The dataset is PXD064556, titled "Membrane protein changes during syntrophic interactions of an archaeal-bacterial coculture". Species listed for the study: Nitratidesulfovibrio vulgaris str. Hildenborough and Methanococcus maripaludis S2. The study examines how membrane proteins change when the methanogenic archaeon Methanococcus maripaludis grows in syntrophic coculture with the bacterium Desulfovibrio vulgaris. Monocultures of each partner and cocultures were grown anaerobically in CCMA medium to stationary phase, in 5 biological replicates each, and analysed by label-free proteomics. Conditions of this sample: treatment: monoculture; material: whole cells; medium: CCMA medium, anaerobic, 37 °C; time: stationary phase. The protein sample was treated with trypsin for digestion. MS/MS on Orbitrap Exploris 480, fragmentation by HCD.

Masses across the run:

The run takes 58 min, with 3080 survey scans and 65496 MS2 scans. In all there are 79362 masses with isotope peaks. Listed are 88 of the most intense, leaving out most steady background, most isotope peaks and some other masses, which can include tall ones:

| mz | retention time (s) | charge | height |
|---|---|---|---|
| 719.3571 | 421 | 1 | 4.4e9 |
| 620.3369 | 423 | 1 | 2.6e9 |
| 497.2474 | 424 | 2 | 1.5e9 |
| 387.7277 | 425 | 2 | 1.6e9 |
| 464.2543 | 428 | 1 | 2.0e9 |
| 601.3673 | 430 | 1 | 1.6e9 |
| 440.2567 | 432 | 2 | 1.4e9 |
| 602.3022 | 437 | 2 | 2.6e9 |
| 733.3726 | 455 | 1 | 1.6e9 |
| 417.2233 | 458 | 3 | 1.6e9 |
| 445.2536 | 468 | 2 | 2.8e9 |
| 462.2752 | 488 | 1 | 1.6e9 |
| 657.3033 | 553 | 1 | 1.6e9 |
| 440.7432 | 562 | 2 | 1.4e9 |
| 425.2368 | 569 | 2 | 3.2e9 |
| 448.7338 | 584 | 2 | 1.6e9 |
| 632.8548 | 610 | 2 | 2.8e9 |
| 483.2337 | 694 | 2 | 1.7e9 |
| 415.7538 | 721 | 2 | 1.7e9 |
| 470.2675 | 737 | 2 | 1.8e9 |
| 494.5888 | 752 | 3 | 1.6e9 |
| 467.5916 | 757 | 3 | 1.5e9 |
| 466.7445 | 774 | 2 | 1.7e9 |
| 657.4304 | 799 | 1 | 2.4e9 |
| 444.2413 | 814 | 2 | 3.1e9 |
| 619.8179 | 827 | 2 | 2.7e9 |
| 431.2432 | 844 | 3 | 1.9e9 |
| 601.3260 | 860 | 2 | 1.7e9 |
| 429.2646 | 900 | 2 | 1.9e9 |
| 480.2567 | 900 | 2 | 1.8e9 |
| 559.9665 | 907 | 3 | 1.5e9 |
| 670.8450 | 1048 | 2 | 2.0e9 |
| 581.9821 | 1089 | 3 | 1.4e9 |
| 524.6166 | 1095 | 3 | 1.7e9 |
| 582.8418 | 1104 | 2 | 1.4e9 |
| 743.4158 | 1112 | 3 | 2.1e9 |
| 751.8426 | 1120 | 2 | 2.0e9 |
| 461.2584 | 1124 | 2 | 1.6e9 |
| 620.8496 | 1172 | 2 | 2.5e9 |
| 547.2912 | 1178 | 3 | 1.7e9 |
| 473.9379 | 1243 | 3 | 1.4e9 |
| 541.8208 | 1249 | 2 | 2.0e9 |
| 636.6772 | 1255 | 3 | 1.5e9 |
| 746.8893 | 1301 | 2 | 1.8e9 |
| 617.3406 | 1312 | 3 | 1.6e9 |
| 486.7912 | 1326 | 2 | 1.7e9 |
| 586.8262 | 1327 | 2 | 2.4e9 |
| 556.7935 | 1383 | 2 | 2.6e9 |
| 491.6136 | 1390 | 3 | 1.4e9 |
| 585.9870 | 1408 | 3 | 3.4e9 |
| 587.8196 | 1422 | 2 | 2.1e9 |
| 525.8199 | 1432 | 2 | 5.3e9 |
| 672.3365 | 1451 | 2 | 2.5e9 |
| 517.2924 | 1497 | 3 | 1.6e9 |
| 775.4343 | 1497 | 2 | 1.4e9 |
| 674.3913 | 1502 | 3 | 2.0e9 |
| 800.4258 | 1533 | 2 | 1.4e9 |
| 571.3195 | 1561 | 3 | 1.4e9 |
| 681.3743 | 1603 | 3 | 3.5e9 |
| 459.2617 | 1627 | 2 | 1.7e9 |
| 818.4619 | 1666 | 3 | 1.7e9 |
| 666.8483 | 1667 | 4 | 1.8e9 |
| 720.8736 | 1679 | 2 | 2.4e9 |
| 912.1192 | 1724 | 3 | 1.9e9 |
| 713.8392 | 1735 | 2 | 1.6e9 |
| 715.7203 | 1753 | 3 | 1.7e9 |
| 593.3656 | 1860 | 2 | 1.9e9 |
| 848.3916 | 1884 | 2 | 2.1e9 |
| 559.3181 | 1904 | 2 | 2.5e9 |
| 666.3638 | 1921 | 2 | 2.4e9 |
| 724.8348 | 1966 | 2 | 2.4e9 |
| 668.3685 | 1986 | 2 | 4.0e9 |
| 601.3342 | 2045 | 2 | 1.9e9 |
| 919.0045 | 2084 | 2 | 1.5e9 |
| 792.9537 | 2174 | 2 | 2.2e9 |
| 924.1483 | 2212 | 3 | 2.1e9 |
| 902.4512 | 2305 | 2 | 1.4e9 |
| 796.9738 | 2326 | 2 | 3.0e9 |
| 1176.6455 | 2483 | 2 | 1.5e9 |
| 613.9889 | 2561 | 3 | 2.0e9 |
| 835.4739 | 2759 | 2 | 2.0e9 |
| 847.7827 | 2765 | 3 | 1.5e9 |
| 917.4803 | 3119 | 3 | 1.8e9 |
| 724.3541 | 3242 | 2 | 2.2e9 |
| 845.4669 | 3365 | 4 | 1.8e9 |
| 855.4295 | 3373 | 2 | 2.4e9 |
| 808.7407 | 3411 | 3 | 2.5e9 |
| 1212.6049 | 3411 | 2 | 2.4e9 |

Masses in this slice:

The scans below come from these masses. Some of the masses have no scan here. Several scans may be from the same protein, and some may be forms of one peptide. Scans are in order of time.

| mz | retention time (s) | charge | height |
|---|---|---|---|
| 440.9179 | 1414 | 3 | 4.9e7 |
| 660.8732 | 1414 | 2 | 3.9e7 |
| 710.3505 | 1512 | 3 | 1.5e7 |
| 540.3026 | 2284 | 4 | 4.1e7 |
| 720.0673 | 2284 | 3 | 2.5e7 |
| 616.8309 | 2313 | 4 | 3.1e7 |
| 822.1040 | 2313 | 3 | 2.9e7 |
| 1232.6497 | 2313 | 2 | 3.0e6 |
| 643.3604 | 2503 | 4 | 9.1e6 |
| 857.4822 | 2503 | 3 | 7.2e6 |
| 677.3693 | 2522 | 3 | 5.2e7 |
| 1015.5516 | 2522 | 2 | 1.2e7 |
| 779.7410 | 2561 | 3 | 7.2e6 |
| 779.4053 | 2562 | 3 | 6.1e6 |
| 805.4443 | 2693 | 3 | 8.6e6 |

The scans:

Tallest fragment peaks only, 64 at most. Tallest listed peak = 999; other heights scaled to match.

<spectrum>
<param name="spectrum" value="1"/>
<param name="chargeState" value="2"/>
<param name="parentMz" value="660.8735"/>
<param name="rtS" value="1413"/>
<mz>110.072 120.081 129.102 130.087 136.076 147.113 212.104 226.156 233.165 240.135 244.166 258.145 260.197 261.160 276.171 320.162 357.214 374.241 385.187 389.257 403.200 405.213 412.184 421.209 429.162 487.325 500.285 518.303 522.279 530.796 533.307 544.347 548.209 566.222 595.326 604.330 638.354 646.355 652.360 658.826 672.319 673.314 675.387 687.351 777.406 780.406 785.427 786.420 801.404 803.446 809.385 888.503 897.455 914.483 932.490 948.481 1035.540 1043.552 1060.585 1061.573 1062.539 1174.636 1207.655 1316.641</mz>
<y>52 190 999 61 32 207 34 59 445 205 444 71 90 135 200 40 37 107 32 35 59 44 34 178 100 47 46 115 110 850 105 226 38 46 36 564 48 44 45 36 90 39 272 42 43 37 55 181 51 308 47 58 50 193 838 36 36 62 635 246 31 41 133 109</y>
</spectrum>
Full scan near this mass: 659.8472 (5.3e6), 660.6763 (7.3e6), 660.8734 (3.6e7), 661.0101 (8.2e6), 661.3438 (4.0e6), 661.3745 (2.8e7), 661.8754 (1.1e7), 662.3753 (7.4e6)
Candidate peptides:
  IFKEQMGLNLK (prob. 99%)
Peak identities:
120.081 F immonium
129.102 y1-H2O
130.087 y1-NH3
147.113 y1
233.165 a2
240.135 int(KE-H2O)
258.145 int(KE)
260.197 y2
261.160 b2
276.171 int(FK)
357.214 y3-NH3
374.241 y3
389.257 b3
405.213 int(FKE)
487.325 y4
500.285 b4-H2O
518.303 b4
530.796 y9^2
544.347 y5
595.326 y10-H2O^2
604.330 y10^2
646.355 b5
652.360 precursor-NH3^2
675.387 y6
777.406 b6
786.420 y7-NH3
803.446 y7
914.483 y8-H2O
932.490 y8
1060.585 y9
1174.636 b10
1207.655 y10

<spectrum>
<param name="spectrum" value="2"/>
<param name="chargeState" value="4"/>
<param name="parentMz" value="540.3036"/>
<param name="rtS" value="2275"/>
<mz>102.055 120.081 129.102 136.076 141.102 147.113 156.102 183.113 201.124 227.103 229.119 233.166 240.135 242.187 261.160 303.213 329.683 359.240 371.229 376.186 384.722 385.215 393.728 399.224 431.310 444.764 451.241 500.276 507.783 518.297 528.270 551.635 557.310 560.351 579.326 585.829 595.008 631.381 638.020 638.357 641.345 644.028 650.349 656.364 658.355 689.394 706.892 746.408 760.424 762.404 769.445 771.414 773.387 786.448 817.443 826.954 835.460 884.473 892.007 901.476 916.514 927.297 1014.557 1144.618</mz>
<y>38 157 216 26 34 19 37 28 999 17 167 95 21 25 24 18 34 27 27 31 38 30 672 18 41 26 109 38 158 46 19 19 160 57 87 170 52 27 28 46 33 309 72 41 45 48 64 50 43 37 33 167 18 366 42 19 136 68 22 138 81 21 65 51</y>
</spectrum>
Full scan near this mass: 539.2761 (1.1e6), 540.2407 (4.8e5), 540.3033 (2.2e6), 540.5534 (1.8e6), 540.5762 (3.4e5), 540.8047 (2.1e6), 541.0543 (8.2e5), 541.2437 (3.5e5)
Candidate peptides:
  DIFLKELEGVIDPEEKRK (prob. 99%)
Peak identities:
102.055 E immonium
120.081 F immonium
129.102 y1-H2O
147.113 y1
201.124 a2
227.103 int(PE)
229.119 b2
233.166 int(IF-CO)
242.187 int(LK)
261.160 int(IF)
303.213 y2
371.229 int(LKE)
376.186 b3
384.722 y6-H2O^2
385.215 y6-NH3^2
393.728 y6^2
399.224 int(LEGV)
431.310 y3
451.241 y7^2
500.276 int(KELE)
507.783 y8^2
518.297 int(FLKE)
560.351 y4
585.829 y10^2
595.008 y15^3
641.345 y11-H2O^2
644.028 y16^3
650.349 y11^2
689.394 y5
706.892 y12^2
746.408 b6
762.404 y13-H2O^2
771.414 y13^2
786.448 y6
826.954 y14-NH3^2
835.460 y14^2
892.007 y15^2
901.476 y7
1014.557 y8
1144.618 b10

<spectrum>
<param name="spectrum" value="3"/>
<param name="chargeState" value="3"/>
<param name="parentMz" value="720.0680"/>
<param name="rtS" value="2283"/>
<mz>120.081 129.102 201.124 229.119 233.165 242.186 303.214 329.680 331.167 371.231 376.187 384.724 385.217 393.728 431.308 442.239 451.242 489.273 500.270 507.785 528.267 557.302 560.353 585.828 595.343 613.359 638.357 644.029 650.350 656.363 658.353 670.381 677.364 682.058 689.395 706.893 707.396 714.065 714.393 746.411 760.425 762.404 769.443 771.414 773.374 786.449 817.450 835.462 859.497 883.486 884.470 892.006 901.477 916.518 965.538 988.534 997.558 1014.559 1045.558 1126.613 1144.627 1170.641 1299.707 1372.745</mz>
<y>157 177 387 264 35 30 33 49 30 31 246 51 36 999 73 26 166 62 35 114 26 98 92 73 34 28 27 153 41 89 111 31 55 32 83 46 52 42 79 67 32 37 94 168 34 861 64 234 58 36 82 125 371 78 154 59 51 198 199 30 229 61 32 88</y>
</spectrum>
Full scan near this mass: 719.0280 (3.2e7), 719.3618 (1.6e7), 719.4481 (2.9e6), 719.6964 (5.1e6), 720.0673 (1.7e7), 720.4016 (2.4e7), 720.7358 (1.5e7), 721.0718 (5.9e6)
Same neutral mass as scan 2, at another charge and at about the same time. Shared peaks include scan 2's y8^2, y10^2, y11^2, y12^2, y13^2, y14^2, y15^2 and y16^3.
Candidate peptides:
  DIFLKELEGVIDPEEKRK (prob. 99%)
Peak identities:
120.081 F immonium
129.102 y1-H2O
201.124 a2
229.119 b2
242.186 int(LK)
303.214 y2
371.231 int(LKE)
376.187 b3
384.724 y6-H2O^2
385.217 y6-NH3^2
393.728 y6^2
431.308 y3
442.239 y7-H2O^2
451.242 y7^2
489.273 b4
500.270 int(KELE)
507.785 y8^2
560.353 y4
585.828 y10^2
644.029 y16^3
650.350 y11^2
689.395 y5
706.893 y12^2
707.396 y12^2 13C
714.065 precursor-H2O^3
714.393 precursor-NH3^3
746.411 b6
762.404 y13-H2O^2
771.414 y13^2
786.449 y6
835.462 y14^2
859.497 b7
883.486 y15-NH3^2
892.006 y15^2
901.477 y7
965.538 y16^2
988.534 b8
1014.559 y8
1045.558 b9
1126.613 b10-H2O
1144.627 b10
1170.641 y10
1372.745 b12

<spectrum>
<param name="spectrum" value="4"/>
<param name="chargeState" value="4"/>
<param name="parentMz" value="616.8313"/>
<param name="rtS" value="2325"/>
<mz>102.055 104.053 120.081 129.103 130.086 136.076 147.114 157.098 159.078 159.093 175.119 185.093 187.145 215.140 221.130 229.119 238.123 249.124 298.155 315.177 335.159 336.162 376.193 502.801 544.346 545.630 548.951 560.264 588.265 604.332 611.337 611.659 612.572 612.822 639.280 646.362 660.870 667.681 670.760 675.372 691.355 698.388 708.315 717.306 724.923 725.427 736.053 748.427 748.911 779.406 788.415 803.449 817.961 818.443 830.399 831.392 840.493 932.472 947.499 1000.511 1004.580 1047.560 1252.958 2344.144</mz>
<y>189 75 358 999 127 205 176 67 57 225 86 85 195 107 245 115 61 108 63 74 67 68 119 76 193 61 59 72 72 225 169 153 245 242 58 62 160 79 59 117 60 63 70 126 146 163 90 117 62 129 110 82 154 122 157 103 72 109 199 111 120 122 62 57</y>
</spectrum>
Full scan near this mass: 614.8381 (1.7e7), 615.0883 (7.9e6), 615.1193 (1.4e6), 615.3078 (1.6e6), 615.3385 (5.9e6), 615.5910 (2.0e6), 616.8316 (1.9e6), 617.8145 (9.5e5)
Relative to scan 1, the neutral mass is about 1143.56 Da heavier. The peaks in common include scan 1's y1, y5, y7 and y10^2.
Candidate peptides:
  KNESEEIWKIFKEQMGLNLK (prob. 99%)
Peak identities:
102.055 E immonium
104.053 M immonium
120.081 F immonium
129.103 y1-H2O
130.086 y1-NH3
147.114 y1
159.093 W immonium
544.346 y5
588.265 b5
604.332 y10^2
612.572 precursor-NH3^4
612.822 precursor-NH3^4 13C
660.870 y11^2
698.388 y17^3
717.306 b6
724.923 y12^2
725.427 y12^2 13C
779.406 y19^3
803.449 y7
817.961 y13^2
830.399 b7

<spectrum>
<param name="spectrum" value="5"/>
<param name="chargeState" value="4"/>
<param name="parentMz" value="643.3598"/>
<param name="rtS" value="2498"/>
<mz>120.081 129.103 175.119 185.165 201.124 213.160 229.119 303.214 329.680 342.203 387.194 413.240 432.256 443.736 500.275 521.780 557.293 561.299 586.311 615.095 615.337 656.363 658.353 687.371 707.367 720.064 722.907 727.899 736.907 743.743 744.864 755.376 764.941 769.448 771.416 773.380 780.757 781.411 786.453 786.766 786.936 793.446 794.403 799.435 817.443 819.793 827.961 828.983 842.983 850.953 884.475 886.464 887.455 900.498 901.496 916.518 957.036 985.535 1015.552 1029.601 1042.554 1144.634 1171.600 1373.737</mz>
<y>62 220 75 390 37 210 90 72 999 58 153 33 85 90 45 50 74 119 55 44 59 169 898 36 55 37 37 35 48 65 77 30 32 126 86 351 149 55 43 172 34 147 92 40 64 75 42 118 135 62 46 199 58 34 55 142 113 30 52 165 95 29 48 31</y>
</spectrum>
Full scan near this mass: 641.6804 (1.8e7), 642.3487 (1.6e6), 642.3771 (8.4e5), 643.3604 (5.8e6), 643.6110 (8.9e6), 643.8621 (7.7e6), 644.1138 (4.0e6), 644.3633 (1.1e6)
Candidate peptides:
  IVEAKDIFLKELEGVIDPEEKR (prob. 99%)
Peak identities:
120.081 F immonium
175.119 y1
185.165 a2
201.124 int(VE-CO)
213.160 b2
229.119 int(VE)
303.214 y2
329.680 y5^2
342.203 b3
387.194 y6^2
413.240 b4
432.256 y3
443.736 y7^2
500.275 int(KELE)
521.780 y9^2
561.299 y4
656.363 b6
658.353 y5
707.367 y12^2
720.064 y18^3
743.743 y19^3
755.376 y6-H2O
764.941 b13^2
769.448 b7
771.416 y13^2
773.380 y6
786.766 y20^3
793.446 b14^2
799.435 b21^3
827.961 y14^2
842.983 b15^2
886.464 y7
901.496 y15^2
916.518 b8
957.036 b17^2
985.535 y8
1015.552 y17^2
1029.601 b9
1042.554 y9
1171.600 y10

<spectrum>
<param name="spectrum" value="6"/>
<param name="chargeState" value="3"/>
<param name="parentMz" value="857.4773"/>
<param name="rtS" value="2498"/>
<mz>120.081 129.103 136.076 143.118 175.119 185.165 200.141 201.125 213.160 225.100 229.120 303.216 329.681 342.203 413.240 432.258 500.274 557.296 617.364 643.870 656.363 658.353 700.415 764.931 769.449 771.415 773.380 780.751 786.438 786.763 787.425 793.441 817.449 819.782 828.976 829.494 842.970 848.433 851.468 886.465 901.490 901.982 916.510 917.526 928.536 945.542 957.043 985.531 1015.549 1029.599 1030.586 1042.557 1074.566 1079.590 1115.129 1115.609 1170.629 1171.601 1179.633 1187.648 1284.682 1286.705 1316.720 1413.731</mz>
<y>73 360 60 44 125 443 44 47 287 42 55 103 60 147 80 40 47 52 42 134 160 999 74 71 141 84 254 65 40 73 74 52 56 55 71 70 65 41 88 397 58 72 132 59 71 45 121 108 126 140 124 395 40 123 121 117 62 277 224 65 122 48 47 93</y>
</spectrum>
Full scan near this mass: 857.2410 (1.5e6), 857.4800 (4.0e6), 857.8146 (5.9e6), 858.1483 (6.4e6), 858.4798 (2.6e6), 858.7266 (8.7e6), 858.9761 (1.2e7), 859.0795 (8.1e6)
Same neutral mass as scan 5, at another charge and at about the same time. Recurring here: scan 5's y7, y8, y9, y10, y13^2, y15^2, y17^2 and y20^3.
Candidate peptides:
  IVEAKDIFLKELEGVIDPEEKR (prob. 99%)
Peak identities:
120.081 F immonium
175.119 y1
185.165 a2
200.141 int(AK)
201.125 int(VE-CO)
213.160 b2
229.120 int(VE)
303.216 y2
329.681 y5^2
342.203 b3
413.240 b4
432.258 y3
500.274 int(KELE)
643.870 b11^2
656.363 b6
658.353 y5
700.415 b12^2
764.931 b13^2
769.449 b7
771.415 y13^2
773.380 y6
786.763 y20^3
793.441 b14^2
819.782 y21^3
842.970 b15^2
851.468 precursor-H2O^3
886.465 y7
901.490 y15^2
916.510 b8
957.043 b17^2
985.531 y8
1015.549 y17^2
1029.599 b9
1042.557 y9
1079.590 y18^2
1170.629 y20-H2O^2
1171.601 y10
1179.633 y20^2
1284.682 y11
1413.731 y12

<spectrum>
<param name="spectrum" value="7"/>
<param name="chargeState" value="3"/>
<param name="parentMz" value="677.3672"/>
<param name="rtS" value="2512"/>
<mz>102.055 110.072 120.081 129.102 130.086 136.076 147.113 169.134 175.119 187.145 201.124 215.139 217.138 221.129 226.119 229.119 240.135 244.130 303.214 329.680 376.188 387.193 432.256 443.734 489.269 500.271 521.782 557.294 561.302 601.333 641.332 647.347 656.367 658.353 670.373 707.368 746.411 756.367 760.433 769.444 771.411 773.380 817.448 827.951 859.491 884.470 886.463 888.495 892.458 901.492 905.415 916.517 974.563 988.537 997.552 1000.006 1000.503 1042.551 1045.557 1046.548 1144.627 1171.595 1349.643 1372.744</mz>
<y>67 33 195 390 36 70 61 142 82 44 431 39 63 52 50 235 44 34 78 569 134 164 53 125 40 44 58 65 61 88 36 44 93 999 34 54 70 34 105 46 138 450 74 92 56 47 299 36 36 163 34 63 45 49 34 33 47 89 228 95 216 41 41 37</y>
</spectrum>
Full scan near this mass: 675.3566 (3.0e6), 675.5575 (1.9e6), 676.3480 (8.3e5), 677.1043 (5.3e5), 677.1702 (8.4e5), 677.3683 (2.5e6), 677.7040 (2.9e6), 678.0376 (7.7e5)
Against scan 3, the neutral mass is about 128.10 Da lighter. The peaks in common include scan 3's b3, b4, b6, b7, b8, b9, b10 and b12. Moved by the same mass, divided by the ion's charge: that scan's y3 to 303.214 (y2 here), y4 to 432.256 (y3 here), y5 to 561.302 (y4 here), y6 to 658.353 (y5 here), y6^2 to 329.680 (y5^2 here).
Candidate peptides:
  DIFLKELEGVIDPEEKR (prob. 99%)
Peak identities:
102.055 E immonium
120.081 F immonium
175.119 y1
201.124 a2
229.119 b2
303.214 y2
329.680 y5^2
376.188 b3
387.193 y6^2
432.256 y3
443.734 y7^2
489.269 b4
500.271 int(KELE)
521.782 y9^2
561.302 y4
601.333 y15^3
641.332 y5-NH3
658.353 y5
707.368 y12^2
746.411 b6
771.411 y13^2
773.380 y6
827.951 y14^2
859.491 b7
886.463 y7
901.492 y15^2
988.537 b8
1042.551 y9
1045.557 b9
1144.627 b10
1171.595 y10
1372.744 b12

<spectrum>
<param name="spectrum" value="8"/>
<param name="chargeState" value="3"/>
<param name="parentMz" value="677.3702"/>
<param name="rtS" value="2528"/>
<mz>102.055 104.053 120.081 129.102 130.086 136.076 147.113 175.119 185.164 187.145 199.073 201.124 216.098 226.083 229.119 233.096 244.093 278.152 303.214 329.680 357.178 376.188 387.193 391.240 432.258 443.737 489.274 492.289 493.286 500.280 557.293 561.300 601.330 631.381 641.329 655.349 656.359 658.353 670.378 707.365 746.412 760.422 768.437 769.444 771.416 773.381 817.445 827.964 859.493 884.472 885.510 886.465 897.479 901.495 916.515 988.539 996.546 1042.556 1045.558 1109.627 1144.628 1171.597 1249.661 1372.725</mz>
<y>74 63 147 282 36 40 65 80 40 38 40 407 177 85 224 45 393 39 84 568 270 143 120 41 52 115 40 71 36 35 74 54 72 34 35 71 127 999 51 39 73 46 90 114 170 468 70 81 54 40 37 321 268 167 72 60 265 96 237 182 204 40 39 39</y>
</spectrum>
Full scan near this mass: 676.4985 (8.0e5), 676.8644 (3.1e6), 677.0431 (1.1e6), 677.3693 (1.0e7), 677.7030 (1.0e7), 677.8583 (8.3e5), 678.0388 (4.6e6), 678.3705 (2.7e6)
The same precursor as scan 7 and at about the same time. The peaks in common include scan 7's y7^2, y9, y10, y12^2, y13^2, y14^2, y15^2 and y15^3.
Candidate peptides:
  DIFLKELEGVIDPEEKR (prob. 99%)
Peak identities:
102.055 E immonium
120.081 F immonium
175.119 y1
201.124 a2
229.119 b2
303.214 y2
329.680 y5^2
376.188 b3
387.193 y6^2
432.258 y3
443.737 y7^2
489.274 b4
561.300 y4
601.330 y15^3
641.329 y5-NH3
658.353 y5
707.365 y12^2
746.412 b6
771.416 y13^2
773.381 y6
827.964 y14^2
859.493 b7
886.465 y7
901.495 y15^2
988.539 b8
1042.556 y9
1045.558 b9
1144.628 b10
1171.597 y10
Probable co-eluting peptide: NELVELYTLMK [z=2] - y1 147.113, b2 244.093, y2 278.152, b3 357.178, y3 391.240, y4 492.289, y5 655.349, y6 768.437, y7 897.479, y8 996.546, y9 1109.627

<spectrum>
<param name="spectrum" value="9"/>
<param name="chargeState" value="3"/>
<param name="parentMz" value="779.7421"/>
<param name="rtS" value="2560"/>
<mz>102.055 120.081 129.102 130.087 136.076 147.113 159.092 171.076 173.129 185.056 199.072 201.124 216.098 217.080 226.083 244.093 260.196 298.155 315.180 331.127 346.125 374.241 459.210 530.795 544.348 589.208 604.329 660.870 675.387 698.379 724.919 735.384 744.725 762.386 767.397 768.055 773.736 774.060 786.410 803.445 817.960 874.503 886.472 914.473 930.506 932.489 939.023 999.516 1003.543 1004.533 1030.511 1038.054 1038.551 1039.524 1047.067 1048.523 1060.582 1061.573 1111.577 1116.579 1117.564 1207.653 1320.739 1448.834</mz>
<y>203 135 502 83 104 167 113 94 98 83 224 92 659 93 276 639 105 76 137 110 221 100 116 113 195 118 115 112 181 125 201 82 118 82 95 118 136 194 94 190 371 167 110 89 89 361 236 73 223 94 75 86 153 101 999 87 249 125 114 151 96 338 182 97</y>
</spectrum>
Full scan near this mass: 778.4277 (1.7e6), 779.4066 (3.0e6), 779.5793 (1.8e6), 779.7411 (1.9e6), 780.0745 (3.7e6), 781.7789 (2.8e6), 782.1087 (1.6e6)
Candidate peptides:
  NESEEIWKIFKEQMGLNLK as its M+1 isotope (prob. 99%)
Peak identities:
102.055 E immonium
120.081 F immonium
129.102 y1-H2O
130.087 y1-NH3
147.113 y1
159.092 W immonium
216.098 a2
226.083 b2-H2O
244.093 b2
260.196 y2
315.180 int(WK)
331.127 b3
346.125 int(ESE)
374.241 y3
459.210 int(SEEI)
530.795 y9^2
544.348 y5
589.208 b5
604.329 y10^2
660.870 y11^2
675.387 y6
698.379 y17^3
724.919 y12^2
773.736 precursor-NH3^3
803.445 y7
817.960 y13^2
874.503 y14^2
914.473 y8-H2O
930.506 y15-NH3^2
932.489 y8
939.023 y15^2
1003.543 y16^2
1038.054 y17-H2O^2
1038.551 y17-NH3^2
1047.067 y17^2
1060.582 y9
1111.577 y18^2
1207.653 y10
1320.739 y11
1448.834 y12

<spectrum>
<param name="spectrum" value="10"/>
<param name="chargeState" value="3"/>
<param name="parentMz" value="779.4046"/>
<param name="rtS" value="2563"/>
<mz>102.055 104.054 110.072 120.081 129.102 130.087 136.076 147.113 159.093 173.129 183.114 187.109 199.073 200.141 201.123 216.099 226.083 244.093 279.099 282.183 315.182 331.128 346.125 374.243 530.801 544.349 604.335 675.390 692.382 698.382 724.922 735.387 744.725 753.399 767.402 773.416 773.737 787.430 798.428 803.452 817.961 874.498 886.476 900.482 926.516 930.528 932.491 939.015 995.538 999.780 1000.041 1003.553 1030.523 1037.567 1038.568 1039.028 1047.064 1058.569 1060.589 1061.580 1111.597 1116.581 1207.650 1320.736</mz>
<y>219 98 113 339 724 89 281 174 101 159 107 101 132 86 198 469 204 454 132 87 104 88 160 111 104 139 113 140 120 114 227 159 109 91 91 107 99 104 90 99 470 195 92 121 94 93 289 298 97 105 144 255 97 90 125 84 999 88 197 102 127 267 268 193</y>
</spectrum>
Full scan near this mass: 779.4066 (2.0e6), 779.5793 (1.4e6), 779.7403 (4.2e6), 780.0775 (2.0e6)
Against scan 4, this peptide measures about 128.10 Da lighter. The peaks in common include that scan's y1, y5, y7, y10^2, y12^2, y13^2 and y17^3.
Candidate peptides:
  NESEEIWKIFKEQMGLNLK (prob. 99%)
Peak identities:
102.055 E immonium
104.054 M immonium
120.081 F immonium
129.102 y1-H2O
130.087 y1-NH3
147.113 y1
159.093 W immonium
216.099 a2
226.083 b2-H2O
244.093 b2
315.182 int(WK)
331.128 b3
346.125 int(ESE)
374.243 y3
530.801 y9^2
544.349 y5
604.335 y10^2
675.390 y6
698.382 y17^3
724.922 y12^2
767.402 b12^2
773.416 precursor-H2O^3
773.737 precursor-NH3^3
803.452 y7
817.961 y13^2
874.498 y14^2
930.528 y15-NH3^2
932.491 y8
939.015 y15^2
1003.553 y16^2
1038.568 y17-NH3^2
1039.028 b17^2
1047.064 y17^2
1060.589 y9
1111.597 y18^2
1207.650 y10
1320.736 y11

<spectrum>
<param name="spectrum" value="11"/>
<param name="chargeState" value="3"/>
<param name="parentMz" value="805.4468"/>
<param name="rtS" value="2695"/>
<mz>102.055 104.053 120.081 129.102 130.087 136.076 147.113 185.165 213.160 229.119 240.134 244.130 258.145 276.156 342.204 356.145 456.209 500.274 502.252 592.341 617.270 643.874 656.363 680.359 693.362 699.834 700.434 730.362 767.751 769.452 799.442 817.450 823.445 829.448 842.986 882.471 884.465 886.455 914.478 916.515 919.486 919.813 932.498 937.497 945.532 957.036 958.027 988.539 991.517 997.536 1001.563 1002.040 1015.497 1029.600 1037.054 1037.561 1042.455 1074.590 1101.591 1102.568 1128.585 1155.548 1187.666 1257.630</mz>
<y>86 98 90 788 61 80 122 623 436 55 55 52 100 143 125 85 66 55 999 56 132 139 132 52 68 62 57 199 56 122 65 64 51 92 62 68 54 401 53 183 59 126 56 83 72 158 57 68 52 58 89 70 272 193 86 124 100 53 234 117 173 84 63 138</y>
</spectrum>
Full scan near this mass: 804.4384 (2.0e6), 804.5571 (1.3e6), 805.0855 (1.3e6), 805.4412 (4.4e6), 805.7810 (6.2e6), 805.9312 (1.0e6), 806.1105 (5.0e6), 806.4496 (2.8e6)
Relative to scan 6, this peptide measures about 156.09 Da lighter. Shared peaks include that scan's b3, b6, b7, b8, b9, b11^2, b15^2 and b17^2. Moved by the same mass: scan 6's y5 to 502.252 (y4 here), y7 to 730.362 (y6 here), y9 to 886.455 (y8 here), y10 to 1015.497 (y9 here), y11 to 1128.585 (y10 here).
Candidate peptides:
  IVEAKDIFLKELEGVIDPEEK (prob. 99%)
Peak identities:
102.055 E immonium
120.081 F immonium
129.102 y1-H2O
130.087 y1-NH3
147.113 y1
185.165 a2
213.160 b2
229.119 int(VE)
244.130 int(KD)
258.145 y2-H2O
276.156 y2
342.204 b3
356.145 int(PEE)
500.274 int(KELE)
502.252 y4
643.874 b11^2
656.363 b6
693.362 y12^2
730.362 y6
767.751 y20^3
769.452 b7
799.442 precursor-H2O^3
823.445 y14^2
842.986 b15^2
886.455 y8
916.515 b8
937.497 y16^2
957.036 b17^2
1015.497 y9
1029.600 b9
1037.054 y18^2
1037.561 y18^2 13C
1101.591 y19^2
1128.585 y10
1257.630 y11

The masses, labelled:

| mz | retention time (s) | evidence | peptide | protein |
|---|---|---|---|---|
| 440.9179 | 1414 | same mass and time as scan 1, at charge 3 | IFKEQMGLNLK | guaAB |
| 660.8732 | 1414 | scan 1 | IFKEQMGLNLK | guaAB |
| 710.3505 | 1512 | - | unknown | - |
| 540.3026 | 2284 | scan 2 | DIFLKELEGVIDPEEKRK | guaAB |
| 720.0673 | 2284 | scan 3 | DIFLKELEGVIDPEEKRK | guaAB |
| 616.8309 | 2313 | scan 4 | KNESEEIWKIFKEQMGLNLK | guaAB |
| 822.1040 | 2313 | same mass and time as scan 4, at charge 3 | KNESEEIWKIFKEQMGLNLK | guaAB |
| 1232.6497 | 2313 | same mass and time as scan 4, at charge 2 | KNESEEIWKIFKEQMGLNLK | guaAB |
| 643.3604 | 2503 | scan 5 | IVEAKDIFLKELEGVIDPEEKR | guaAB |
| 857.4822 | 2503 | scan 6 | IVEAKDIFLKELEGVIDPEEKR | guaAB |
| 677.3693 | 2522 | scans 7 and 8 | DIFLKELEGVIDPEEKR | guaAB |
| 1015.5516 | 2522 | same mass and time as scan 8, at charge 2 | DIFLKELEGVIDPEEKR | guaAB |
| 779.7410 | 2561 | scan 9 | NESEEIWKIFKEQMGLNLK as its M+1 isotope | guaAB |
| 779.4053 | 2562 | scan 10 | NESEEIWKIFKEQMGLNLK | guaAB |
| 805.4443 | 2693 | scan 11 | IVEAKDIFLKELEGVIDPEEK | guaAB |

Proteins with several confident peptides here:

- Scans 1, 2, 3, 4, 5, 6, 7, 8, 9, 10 and 11: 7 peptides of GMP synthase [glutamine-hydrolyzing] subunit B (guaAB, Q6LYU3). These scans cover residues 61-103 of its 310 residues.